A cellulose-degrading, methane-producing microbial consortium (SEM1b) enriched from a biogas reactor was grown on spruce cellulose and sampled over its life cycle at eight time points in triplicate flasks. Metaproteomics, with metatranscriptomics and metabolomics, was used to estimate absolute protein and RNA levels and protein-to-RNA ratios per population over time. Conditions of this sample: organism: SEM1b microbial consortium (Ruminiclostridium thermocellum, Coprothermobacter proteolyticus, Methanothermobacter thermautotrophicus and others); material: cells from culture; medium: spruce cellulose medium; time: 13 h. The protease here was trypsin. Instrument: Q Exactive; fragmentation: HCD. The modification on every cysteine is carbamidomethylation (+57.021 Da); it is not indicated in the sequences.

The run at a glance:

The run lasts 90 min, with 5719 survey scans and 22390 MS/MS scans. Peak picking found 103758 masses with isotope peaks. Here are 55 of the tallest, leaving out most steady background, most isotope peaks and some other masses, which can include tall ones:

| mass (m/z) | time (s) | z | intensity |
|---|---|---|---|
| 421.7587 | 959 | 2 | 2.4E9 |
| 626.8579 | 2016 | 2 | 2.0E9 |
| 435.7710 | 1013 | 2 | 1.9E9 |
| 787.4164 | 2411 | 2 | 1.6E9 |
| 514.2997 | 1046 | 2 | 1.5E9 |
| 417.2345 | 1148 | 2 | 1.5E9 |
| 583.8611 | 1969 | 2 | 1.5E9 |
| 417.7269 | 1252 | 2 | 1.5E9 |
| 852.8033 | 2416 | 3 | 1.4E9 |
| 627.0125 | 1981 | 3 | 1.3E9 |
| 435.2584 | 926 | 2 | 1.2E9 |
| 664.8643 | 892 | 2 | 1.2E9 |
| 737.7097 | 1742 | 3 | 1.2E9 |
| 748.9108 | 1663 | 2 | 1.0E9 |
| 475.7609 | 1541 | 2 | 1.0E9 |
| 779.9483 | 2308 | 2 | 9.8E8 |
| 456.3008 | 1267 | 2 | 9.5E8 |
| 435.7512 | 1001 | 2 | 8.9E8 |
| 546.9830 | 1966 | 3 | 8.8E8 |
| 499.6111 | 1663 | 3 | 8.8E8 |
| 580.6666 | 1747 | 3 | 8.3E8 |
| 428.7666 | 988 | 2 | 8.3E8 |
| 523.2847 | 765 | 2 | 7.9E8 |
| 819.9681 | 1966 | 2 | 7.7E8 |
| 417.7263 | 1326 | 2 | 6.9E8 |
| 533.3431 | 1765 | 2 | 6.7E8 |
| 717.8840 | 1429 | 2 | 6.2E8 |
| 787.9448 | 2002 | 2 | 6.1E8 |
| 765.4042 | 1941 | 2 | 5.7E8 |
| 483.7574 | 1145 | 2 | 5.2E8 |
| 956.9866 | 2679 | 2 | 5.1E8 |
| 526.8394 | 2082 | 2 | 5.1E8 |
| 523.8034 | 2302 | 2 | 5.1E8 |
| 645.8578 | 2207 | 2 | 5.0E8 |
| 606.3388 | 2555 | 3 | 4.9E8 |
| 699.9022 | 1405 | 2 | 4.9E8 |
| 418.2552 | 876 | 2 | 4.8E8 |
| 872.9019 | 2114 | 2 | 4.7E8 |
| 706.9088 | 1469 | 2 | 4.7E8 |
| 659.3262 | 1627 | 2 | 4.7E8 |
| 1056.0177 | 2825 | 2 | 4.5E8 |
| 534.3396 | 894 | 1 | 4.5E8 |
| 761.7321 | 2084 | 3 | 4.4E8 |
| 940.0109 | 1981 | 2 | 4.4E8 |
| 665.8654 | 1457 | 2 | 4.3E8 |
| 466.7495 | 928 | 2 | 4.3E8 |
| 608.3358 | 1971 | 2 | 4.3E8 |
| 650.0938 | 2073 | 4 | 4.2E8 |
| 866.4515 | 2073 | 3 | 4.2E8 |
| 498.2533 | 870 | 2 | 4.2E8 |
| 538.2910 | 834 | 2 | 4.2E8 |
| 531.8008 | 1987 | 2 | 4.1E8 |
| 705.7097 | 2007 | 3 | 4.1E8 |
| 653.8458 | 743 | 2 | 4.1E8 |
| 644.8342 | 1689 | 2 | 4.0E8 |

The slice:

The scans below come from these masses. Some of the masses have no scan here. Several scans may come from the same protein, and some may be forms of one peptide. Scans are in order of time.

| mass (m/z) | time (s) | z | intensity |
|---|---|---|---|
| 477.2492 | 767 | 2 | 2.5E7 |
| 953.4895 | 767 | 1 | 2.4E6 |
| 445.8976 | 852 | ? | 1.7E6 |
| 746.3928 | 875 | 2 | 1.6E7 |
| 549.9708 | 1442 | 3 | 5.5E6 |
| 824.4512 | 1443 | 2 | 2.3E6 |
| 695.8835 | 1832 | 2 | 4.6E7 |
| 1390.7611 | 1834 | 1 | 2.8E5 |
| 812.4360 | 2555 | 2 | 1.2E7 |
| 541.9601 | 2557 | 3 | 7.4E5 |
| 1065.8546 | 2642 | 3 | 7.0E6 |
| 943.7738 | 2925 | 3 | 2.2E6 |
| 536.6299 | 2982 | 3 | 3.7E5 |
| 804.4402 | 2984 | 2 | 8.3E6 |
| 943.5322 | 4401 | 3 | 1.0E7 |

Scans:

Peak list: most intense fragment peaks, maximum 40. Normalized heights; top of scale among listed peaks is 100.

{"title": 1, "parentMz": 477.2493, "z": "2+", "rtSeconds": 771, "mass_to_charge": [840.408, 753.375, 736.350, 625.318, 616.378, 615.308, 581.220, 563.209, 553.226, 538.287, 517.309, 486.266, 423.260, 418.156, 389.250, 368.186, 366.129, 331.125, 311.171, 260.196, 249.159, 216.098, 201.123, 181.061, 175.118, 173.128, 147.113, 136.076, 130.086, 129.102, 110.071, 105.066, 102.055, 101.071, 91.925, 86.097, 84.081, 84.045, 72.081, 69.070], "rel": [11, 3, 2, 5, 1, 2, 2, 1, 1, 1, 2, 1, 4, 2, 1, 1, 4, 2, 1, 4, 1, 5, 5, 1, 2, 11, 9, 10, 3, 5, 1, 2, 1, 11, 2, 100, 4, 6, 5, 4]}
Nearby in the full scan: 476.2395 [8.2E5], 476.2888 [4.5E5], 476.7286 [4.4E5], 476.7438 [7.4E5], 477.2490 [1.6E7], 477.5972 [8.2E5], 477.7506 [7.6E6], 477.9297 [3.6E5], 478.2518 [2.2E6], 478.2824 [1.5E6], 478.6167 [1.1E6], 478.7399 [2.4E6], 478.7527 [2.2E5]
Fragment annotation: y1 +K 147.113 | y2 +I 260.196 | y3 +Y 423.260 | y4 +D 538.287 | y5 +S 625.318 | y6 +Q 753.375 | y7 +S 840.408 | b2 +IS 201.123 | y1-H2O 129.102 | y1-NH3 130.086 | y6-NH3 736.350 | y6-H2O^2 368.186 | b3-H2O 311.171 | a2 173.128 | internal-SQ 216.098 | internal-QSD 331.125 | internal-SDY 366.129 | internal-SQSD 418.156 | Imm-Q-NH3 84.045 | Imm-K-NH3 84.081 | Imm-L/I 86.097 | Imm-Q 101.071 | Imm-Y 136.076
Peptide call: ISQSDYIK - firm, 99%
Protein: Prolow-density lipoprotein receptor-related protein 1-like beta-propeller domain-containing protein (Cthe_2422, A3DI45, Acetivibrio thermocellus)
Apparently also in the isolation window: TRIDEAQVQTIR (3+, m/z 477.26): y1 175.118 | y3 389.250 | b4 486.266 | y4 517.309 | b5 615.308 | y5 616.378

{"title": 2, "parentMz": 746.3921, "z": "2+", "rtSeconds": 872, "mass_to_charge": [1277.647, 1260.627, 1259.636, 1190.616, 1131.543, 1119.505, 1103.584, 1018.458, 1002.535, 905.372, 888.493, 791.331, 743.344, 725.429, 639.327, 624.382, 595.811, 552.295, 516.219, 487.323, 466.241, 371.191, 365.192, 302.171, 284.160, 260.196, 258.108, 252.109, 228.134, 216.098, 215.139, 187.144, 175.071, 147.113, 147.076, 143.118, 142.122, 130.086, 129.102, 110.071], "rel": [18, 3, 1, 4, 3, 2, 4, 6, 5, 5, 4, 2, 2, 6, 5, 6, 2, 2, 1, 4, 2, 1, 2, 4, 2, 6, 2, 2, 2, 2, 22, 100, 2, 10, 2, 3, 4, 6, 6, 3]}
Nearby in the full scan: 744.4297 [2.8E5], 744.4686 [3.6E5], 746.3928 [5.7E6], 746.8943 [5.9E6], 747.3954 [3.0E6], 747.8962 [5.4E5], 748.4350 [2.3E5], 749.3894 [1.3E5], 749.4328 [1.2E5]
Fragment annotation: y1 +K 147.113 | y2 +I 260.196 | y4 +NI 487.323 | y5 +H 624.382 | y6 +T 725.429 | y7 +Y 888.493 | y8 +N 1002.535 | y9 +T 1103.584 | y9^2 552.295 | y10 +S 1190.616 | y10^2 595.811 | y11 +S 1277.647 | y11^2 639.327 | b2 +TI 215.139 | b3 +S 302.171 | b10 1119.505 | y1-H2O 129.102 | y1-NH3 130.086 | y11-H2O 1259.636 | y11-NH3 1260.627 | b3-H2O 284.160 | b4-H2O 371.191 | a2 187.144 | internal-SS-CO 147.076 | internal-SS 175.071 | internal-TN 216.098 | internal-NI 228.134 | internal-HN 252.109 | internal-HNI 365.192 | internal-THNI 466.241 | internal-NYTH 516.219 | Imm-H 110.071
Peptide call: TISSTNYTHNIIK - firm, 99%
Protein: Prolow-density lipoprotein receptor-related protein 1-like beta-propeller domain-containing protein (Cthe_2422, A3DI45, Acetivibrio thermocellus)

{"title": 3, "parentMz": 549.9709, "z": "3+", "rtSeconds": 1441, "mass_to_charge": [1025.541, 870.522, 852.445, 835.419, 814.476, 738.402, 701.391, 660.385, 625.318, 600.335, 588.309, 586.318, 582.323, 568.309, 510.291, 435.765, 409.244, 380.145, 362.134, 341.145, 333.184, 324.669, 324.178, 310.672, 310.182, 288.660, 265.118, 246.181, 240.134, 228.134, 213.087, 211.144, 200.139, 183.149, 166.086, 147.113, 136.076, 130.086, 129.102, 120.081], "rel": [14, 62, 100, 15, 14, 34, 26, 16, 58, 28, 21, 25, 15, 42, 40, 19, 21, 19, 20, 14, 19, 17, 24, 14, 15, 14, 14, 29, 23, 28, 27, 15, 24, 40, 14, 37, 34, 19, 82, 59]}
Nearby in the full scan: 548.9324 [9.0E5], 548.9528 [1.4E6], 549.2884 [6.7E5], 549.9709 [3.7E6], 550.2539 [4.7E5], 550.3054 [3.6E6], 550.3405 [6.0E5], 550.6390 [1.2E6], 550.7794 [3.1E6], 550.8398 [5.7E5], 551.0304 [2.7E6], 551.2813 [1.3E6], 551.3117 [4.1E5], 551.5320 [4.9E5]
Fragment annotation: y1 +K 147.113 | y2 +V 246.181 | y3 +Y 409.244 | y4 +T 510.291 | y5 +D 625.318 | y6 +L 738.402 | y7 +N 852.445 | y10^2 +TPI 582.323 | b5 586.318 | y1-H2O 129.102 | y1-NH3 130.086 | y7-NH3 835.419 | b2-H2O 240.134 | b5-H2O 568.309 | b6-H2O^2 333.184 | internal-PI-CO 183.149 | internal-IN-CO 200.139 | internal-PI 211.144 | internal-IN 228.134 | internal-TY 265.118 | internal-DTY-H2O 362.134 | internal-DTY 380.145 | Imm-Y 136.076
Peptide call: EKINTPINLDTYVK - firm, 99%
Protein: Prolow-density lipoprotein receptor-related protein 1-like beta-propeller domain-containing protein (Cthe_2422, A3DI45, Acetivibrio thermocellus)

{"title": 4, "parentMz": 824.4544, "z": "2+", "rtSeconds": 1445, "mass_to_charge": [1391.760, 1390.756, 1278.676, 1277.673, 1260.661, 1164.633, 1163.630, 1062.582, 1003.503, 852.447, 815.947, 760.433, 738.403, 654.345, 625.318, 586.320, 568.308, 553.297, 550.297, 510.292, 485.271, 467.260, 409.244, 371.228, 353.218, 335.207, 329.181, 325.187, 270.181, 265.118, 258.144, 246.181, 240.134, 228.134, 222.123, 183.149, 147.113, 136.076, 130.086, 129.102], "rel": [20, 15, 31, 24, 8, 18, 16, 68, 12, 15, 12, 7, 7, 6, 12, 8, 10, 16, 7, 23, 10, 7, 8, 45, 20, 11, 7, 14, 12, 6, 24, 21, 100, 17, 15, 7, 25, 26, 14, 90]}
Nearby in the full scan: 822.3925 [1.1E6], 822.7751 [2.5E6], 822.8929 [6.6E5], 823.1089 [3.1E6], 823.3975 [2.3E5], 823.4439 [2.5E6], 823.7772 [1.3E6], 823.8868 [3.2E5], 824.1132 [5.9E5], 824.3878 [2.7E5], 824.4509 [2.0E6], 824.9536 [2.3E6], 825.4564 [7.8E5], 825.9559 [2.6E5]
The same neutral mass as scan 3, at another charge and at about the same time. The peaks in common include scan 3's b5, y1, y2, y3, y4, y5, y6 and y7.
Fragment annotation: y1 +K 147.113 | y2 +V 246.181 | y3 +Y 409.244 | y4 +T 510.292 | y5 +D 625.318 | y6 +L 738.403 | y7 +N 852.447 | y9 +PI 1062.582 | y10 +T 1163.630 | y11 +N 1277.673 | y12 +I 1390.756 | b2 +EK 258.144 | b3 +I 371.228 | b4 +N 485.271 | b5 +T 586.320 | y1-H2O 129.102 | y1-NH3 130.086 | b2-H2O 240.134 | b3-H2O 353.218 | b4-H2O 467.260 | b5-H2O 568.308 | internal-IN 228.134 | internal-TY 265.118 | internal-PIN 325.187 | internal-INT 329.181 | internal-PINLD 553.297 | internal-PINLDT 654.345 | Imm-Y 136.076 | y10+i 1164.633 | y11+i 1278.676 | y12+i 1391.760
Peptide call: EKINTPINLDTYVK - firm, 99%
Protein: Prolow-density lipoprotein receptor-related protein 1-like beta-propeller domain-containing protein (Cthe_2422, A3DI45, Acetivibrio thermocellus)

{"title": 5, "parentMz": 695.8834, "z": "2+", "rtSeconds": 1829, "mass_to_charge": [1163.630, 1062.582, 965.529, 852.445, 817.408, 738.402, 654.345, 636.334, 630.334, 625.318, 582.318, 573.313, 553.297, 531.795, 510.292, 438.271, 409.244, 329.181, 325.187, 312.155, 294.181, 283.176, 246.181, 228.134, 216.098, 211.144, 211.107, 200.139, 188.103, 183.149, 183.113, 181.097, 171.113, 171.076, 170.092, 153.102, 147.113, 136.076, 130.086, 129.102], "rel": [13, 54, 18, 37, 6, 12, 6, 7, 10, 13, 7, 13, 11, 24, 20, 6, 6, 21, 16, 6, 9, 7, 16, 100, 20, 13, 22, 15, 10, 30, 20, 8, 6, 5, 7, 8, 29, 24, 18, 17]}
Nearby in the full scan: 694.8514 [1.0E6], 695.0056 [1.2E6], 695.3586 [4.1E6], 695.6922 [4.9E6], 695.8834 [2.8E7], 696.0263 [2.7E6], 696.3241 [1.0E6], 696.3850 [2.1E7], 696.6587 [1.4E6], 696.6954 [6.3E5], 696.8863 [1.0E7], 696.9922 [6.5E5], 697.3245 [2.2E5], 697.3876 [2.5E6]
Against scan 3, this peptide measures about 257.14 Da lighter. Shared peaks include scan 3's y1, y2, y3, y4, y5, y6, y7 and y10^2. Moved by the same mass: that scan's b5 to 329.181 (b3 here).
Fragment annotation: y1 +K 147.113 | y2 +V 246.181 | y3 +Y 409.244 | y4 +T 510.292 | y5 +D 625.318 | y6 +L 738.402 | y7 +N 852.445 | y8 +I 965.529 | y9 +P 1062.582 | y9^2 531.795 | y10 +T 1163.630 | y10^2 582.318 | b2 +IN 228.134 | b3 +T 329.181 | y1-H2O 129.102 | y1-NH3 130.086 | y10-H2O^2 573.313 | y11-H2O^2 630.334 | b2-NH3 211.107 | b3-NH3 312.155 | b6-NH3 636.334 | a2 200.139 | internal-PI-CO 183.149 | internal-NT-CO 188.103 | internal-PI 211.144 | internal-NT 216.098 | internal-PIN 325.187 | internal-PINL 438.271 | internal-PINLD 553.297 | internal-PINLDT 654.345 | Imm-Y 136.076
Peptide call: INTPINLDTYVK - firm, 99%
Protein: Prolow-density lipoprotein receptor-related protein 1-like beta-propeller domain-containing protein (Cthe_2422, A3DI45, Acetivibrio thermocellus)

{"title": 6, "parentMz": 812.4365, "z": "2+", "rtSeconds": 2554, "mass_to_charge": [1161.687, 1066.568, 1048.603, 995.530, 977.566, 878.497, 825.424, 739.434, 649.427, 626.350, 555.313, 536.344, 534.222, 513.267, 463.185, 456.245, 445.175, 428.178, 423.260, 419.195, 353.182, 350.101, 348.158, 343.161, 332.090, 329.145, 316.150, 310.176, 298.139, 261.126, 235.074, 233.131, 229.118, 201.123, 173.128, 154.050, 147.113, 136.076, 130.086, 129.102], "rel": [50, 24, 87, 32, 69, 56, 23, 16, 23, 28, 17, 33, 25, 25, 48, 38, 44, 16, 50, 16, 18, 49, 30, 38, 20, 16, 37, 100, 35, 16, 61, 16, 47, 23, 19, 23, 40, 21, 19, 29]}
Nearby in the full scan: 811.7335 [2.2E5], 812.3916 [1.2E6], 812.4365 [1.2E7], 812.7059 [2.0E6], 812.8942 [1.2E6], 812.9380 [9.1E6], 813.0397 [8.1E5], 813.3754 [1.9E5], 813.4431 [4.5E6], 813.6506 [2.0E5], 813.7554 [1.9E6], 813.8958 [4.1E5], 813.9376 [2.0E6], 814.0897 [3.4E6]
Fragment annotation: y1 +K 147.113 | y2 +Y 310.176 | y3 +I 423.260 | y4 +L 536.344 | y5 +L 649.427 | y7 +ND 878.497 | y8 +V 977.566 | y9 +A 1048.603 | y10 +L 1161.687 | b2 +ID 229.118 | b3 +S 316.150 | b4 +M(+15.99) 463.185 | y1-H2O 129.102 | y1-NH3 130.086 | b3-H2O 298.139 | b4-H2O 445.175 | a2 201.123 | internal-M(+15.99)L-CO 233.131 | internal-SM(+15.99) 235.074 | internal-M(+15.99)L 261.126 | internal-VND 329.145 | internal-DSM(+15.99)-H2O 332.090 | internal-NDL 343.161 | internal-SM(+15.99)L 348.158 | internal-DSM(+15.99) 350.101 | internal-SM(+15.99)LA 419.195 | internal-NDLL 456.245 | Imm-Y 136.076
Peptide call: IDSM(+15.99)LAVNDLLIYK - firm, 99%
Protein: Prolow-density lipoprotein receptor-related protein 1-like beta-propeller domain-containing protein (Cthe_2422, A3DI45, Acetivibrio thermocellus)

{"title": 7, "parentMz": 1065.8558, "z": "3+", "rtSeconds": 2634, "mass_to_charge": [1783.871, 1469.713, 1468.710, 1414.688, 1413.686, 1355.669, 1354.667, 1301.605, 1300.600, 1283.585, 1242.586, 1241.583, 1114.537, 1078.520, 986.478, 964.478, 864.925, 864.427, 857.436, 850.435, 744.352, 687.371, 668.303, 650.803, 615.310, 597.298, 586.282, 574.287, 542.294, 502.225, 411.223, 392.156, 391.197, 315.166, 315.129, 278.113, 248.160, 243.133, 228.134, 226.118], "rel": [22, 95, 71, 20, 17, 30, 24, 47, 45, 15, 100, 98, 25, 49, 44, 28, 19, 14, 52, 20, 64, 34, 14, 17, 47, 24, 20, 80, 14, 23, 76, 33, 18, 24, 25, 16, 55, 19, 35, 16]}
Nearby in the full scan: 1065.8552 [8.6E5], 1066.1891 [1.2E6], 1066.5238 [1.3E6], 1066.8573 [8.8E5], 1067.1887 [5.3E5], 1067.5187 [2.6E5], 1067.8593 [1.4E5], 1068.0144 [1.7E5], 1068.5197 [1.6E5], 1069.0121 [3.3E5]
Fragment annotation: y2 +TK 248.160 | y3 +Y 411.223 | y4 +Y 574.287 | y5 +L 687.371 | y6 +Y 850.435 | y7 +N 964.478 | y8 +N 1078.520 | y9 +Y 1241.583 | y10 +I 1354.667 | y11 +N 1468.710 | b5 502.225 | b6 +L 615.310 | b7 +E 744.352 | b8 +L 857.436 | b9 +E 986.478 | b10 +Q 1114.537 | b11^2 +G 586.282 | b12 +E 1300.600 | b12^2 650.803 | b13 +I 1413.686 | b16^2 +SNI 864.427 | b6-H2O 597.298 | b12-NH3 1283.585 | internal-NI 228.134 | internal-LE 243.133 | internal-YN 278.113 | internal-EQG 315.129 | internal-ISN 315.166 | internal-NIY 391.197 | internal-YNN 392.156 | b16^2+i 864.925 | y9+i 1242.586 | b12+i 1301.605 | y10+i 1355.669 | b13+i 1414.688 | y11+i 1469.713
Peptide call: DGSNKLELEQGEISNINIYNNYLYYTK - firm, 99%
Protein: Prolow-density lipoprotein receptor-related protein 1-like beta-propeller domain-containing protein (Cthe_2422, A3DI45, Acetivibrio thermocellus)

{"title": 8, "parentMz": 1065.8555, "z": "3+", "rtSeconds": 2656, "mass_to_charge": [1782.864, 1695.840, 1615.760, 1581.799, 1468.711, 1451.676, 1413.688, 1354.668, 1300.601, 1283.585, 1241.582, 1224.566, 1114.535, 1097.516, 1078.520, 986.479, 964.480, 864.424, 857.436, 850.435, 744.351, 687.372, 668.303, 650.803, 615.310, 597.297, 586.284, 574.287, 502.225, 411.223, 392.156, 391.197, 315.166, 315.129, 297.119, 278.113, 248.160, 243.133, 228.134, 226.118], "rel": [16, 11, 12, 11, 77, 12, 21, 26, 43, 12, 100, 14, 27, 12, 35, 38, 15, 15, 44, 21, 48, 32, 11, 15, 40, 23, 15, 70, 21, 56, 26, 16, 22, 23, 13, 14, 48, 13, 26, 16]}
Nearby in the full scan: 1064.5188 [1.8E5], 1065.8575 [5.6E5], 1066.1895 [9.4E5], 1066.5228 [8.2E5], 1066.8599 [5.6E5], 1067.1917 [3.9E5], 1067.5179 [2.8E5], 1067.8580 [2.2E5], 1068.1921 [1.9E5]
The same precursor as scan 7 and at about the same time. The peaks in common include that scan's y4, y5, y6, y7, y8, y9, y10 and y11.
Fragment annotation: y2 +TK 248.160 | y3 +Y 411.223 | y4 +Y 574.287 | y5 +L 687.372 | y6 +Y 850.435 | y7 +N 964.480 | y8 +N 1078.520 | y9 +Y 1241.582 | y10 +I 1354.668 | y11 +N 1468.711 | y12 +I 1581.799 | y13 +N 1695.840 | y14 +S 1782.864 | b5 502.225 | b6 +L 615.310 | b7 +E 744.351 | b8 +L 857.436 | b9 +E 986.479 | b10 +Q 1114.535 | b11^2 +G 586.284 | b12 +E 1300.601 | b12^2 650.803 | b13 +I 1413.688 | b16^2 +SNI 864.424 | y9-NH3 1224.566 | y11-NH3 1451.676 | b6-H2O 597.297 | b10-NH3 1097.516 | b12-NH3 1283.585 | internal-NI 228.134 | internal-LE 243.133 | internal-YN 278.113 | internal-EQG-H2O 297.119 | internal-EQG 315.129 | internal-ISN 315.166 | internal-NIY 391.197 | internal-YNN 392.156
Peptide call: DGSNKLELEQGEISNINIYNNYLYYTK - firm, 99%
Protein: Prolow-density lipoprotein receptor-related protein 1-like beta-propeller domain-containing protein (Cthe_2422, A3DI45, Acetivibrio thermocellus)

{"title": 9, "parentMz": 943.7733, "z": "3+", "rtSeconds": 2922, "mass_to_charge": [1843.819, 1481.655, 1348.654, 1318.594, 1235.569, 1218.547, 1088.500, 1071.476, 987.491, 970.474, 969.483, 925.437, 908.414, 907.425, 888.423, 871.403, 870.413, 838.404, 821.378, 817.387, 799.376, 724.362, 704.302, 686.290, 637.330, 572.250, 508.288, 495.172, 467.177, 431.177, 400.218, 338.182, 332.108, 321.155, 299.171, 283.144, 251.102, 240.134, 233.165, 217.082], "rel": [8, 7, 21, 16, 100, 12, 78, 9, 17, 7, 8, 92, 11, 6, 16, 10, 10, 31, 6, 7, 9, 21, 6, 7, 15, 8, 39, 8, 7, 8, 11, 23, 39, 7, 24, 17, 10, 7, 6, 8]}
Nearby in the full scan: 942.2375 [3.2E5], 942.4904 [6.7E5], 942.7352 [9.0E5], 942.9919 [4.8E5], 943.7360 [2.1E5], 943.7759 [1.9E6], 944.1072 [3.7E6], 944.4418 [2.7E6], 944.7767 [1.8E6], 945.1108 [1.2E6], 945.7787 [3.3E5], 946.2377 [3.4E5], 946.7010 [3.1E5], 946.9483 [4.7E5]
Fragment annotation: y2 +YR 338.182 | y4 +GL 508.288 | y5 +E 637.330 | y6 +S 724.362 | y7 +N 838.404 | y8 +S 925.437 | y9 +Y 1088.500 | y10 +F 1235.569 | y11 +I 1348.654 | b3 +NAL 299.171 | b4 +T 400.218 | b7 +CGS 704.302 | b8 +L 817.387 | b9 +A 888.423 | b10 +V 987.491 | b13 +TDD 1318.594 | b14 +Y 1481.655 | y2-NH3 321.155 | y7-NH3 821.378 | y8-H2O 907.425 | y8-NH3 908.414 | y9-NH3 1071.476 | y10-NH3 1218.547 | b7-H2O 686.290 | b8-H2O 799.376 | b9-H2O 870.413 | b10-H2O 969.483 | b10-NH3 970.474 | internal-TD 217.082 | internal-YS 251.102 | internal-TDD 332.108 | internal-VTDD 431.177 | internal-TDDY 495.172
Peptide call: NALTCGSLAVTDDYIFYSNSEGLYR - firm, 99%
Protein: Prolow-density lipoprotein receptor-related protein 1-like beta-propeller domain-containing protein (Cthe_2422, A3DI45, Acetivibrio thermocellus)

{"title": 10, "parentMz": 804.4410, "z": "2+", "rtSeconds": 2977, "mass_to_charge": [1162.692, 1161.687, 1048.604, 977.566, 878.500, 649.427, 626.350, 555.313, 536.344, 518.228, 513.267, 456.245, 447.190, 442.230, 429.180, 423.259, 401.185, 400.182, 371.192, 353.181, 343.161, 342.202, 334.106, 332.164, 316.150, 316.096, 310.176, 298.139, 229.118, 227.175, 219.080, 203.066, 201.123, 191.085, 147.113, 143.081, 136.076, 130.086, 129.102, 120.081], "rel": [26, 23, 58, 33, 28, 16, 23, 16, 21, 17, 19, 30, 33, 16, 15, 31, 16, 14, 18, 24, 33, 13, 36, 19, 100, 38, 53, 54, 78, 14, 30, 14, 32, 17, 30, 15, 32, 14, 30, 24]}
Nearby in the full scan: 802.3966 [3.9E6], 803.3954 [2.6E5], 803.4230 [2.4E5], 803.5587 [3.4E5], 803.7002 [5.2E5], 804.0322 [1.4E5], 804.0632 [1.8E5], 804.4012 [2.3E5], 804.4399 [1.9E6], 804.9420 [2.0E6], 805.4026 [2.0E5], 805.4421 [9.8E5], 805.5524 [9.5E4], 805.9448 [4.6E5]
Compared with scan 6, the neutral mass is about 15.99 Da lighter. Shared peaks include scan 6's y2, y3, y4, y5, y7, y8, y9 and y10. Shifted by that mass: that scan's b4 to 447.190.
Fragment annotation: y1 +K 147.113 | y2 +Y 310.176 | y3 +I 423.259 | y4 +L 536.344 | y5 +L 649.427 | y7 +ND 878.500 | y8 +V 977.566 | y9 +A 1048.604 | y10 +L 1161.687 | b2 +ID 229.118 | b3 +S 316.150 | b4 +M 447.190 | y1-H2O 129.102 | y1-NH3 130.086 | b3-H2O 298.139 | b4-H2O 429.180 | a2 201.123 | internal-SM-CO 191.085 | internal-DS 203.066 | internal-SM 219.080 | internal-LL 227.175 | internal-DSM-H2O 316.096 | internal-SML 332.164 | internal-DSM 334.106 | internal-DLL 342.202 | internal-NDL 343.161 | internal-AVND 400.182 | internal-VNDL 442.230 | internal-NDLL 456.245 | Imm-Y 136.076 | y10+i 1162.692
Peptide call: IDSMLAVNDLLIYK - firm, 99%
Protein: Prolow-density lipoprotein receptor-related protein 1-like beta-propeller domain-containing protein (Cthe_2422, A3DI45, Acetivibrio thermocellus)

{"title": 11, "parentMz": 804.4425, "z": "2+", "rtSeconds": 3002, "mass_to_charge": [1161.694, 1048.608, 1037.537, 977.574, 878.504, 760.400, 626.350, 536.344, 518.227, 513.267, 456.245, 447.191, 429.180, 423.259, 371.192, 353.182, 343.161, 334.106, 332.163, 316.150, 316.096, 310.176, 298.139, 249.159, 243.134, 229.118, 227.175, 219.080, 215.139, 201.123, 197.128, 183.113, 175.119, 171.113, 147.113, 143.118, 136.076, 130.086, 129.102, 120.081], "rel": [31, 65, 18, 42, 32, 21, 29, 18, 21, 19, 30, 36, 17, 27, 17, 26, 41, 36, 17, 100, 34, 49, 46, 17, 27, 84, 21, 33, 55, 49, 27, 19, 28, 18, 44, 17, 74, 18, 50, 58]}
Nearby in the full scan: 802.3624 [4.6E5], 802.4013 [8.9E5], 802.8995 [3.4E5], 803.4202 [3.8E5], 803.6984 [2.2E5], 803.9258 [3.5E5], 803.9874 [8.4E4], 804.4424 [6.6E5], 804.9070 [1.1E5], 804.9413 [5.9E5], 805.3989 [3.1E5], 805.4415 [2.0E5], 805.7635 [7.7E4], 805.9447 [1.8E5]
The same precursor as scan 10 and at about the same time. The peaks in common include scan 10's y1, y2, y3, y4, y7, y8, y9 and y10.
Fragment annotation: y1 +K 147.113 | y2 +Y 310.176 | y3 +I 423.259 | y4 +L 536.344 | y7 +NDL 878.504 | y8 +V 977.574 | y9 +A 1048.608 | y10 +L 1161.694 | b2 +ID 229.118 | b3 +S 316.150 | b4 +M 447.191 | y1-H2O 129.102 | y1-NH3 130.086 | b3-H2O 298.139 | b4-H2O 429.180 | a2 201.123 | internal-AV-CO 143.118 | internal-AV 171.113 | internal-SM 219.080 | internal-LL 227.175 | internal-DSM-H2O 316.096 | internal-SML 332.163 | internal-DSM 334.106 | internal-NDL 343.161 | internal-NDLL 456.245 | Imm-Y 136.076
Peptide call: IDSMLAVNDLLIYK - firm, 99%
Protein: Prolow-density lipoprotein receptor-related protein 1-like beta-propeller domain-containing protein (Cthe_2422, A3DI45, Acetivibrio thermocellus)

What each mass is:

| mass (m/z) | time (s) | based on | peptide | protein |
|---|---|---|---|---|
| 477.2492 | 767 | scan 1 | ISQSDYIK | Prolow-density lipoprotein receptor-related protein 1-like beta-propeller domain-containing protein (A3DI45) |
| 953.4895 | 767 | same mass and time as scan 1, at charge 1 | ISQSDYIK | Prolow-density lipoprotein receptor-related protein 1-like beta-propeller domain-containing protein (A3DI45) |
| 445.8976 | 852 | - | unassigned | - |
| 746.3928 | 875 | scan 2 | TISSTNYTHNIIK | Prolow-density lipoprotein receptor-related protein 1-like beta-propeller domain-containing protein (A3DI45) |
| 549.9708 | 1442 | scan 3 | EKINTPINLDTYVK | Prolow-density lipoprotein receptor-related protein 1-like beta-propeller domain-containing protein (A3DI45) |
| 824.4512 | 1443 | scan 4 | EKINTPINLDTYVK | Prolow-density lipoprotein receptor-related protein 1-like beta-propeller domain-containing protein (A3DI45) |
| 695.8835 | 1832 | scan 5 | INTPINLDTYVK | Prolow-density lipoprotein receptor-related protein 1-like beta-propeller domain-containing protein (A3DI45) |
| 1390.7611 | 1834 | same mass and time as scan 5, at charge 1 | INTPINLDTYVK | Prolow-density lipoprotein receptor-related protein 1-like beta-propeller domain-containing protein (A3DI45) |
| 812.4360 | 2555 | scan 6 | IDSM(+15.99)LAVNDLLIYK | Prolow-density lipoprotein receptor-related protein 1-like beta-propeller domain-containing protein (A3DI45) |
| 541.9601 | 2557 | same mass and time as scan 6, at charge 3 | IDSM(+15.99)LAVNDLLIYK | Prolow-density lipoprotein receptor-related protein 1-like beta-propeller domain-containing protein (A3DI45) |
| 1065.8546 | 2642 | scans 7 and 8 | DGSNKLELEQGEISNINIYNNYLYYTK | Prolow-density lipoprotein receptor-related protein 1-like beta-propeller domain-containing protein (A3DI45) |
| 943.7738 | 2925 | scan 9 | NALTCGSLAVTDDYIFYSNSEGLYR | Prolow-density lipoprotein receptor-related protein 1-like beta-propeller domain-containing protein (A3DI45) |
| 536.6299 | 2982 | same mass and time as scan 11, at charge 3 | IDSMLAVNDLLIYK | Prolow-density lipoprotein receptor-related protein 1-like beta-propeller domain-containing protein (A3DI45) |
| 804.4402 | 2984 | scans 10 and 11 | IDSMLAVNDLLIYK | Prolow-density lipoprotein receptor-related protein 1-like beta-propeller domain-containing protein (A3DI45) |
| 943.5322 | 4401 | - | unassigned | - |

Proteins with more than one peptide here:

- Scans 1, 2, 3, 4, 5, 6, 7, 8, 9, 10 and 11: 7 peptides of Prolow-density lipoprotein receptor-related protein 1-like beta-propeller domain-containing protein (Cthe_2422, A3DI45, Acetivibrio thermocellus). These scans cover residues 48-94, 98-124, 131-143 and 162-175 of its 357 residues.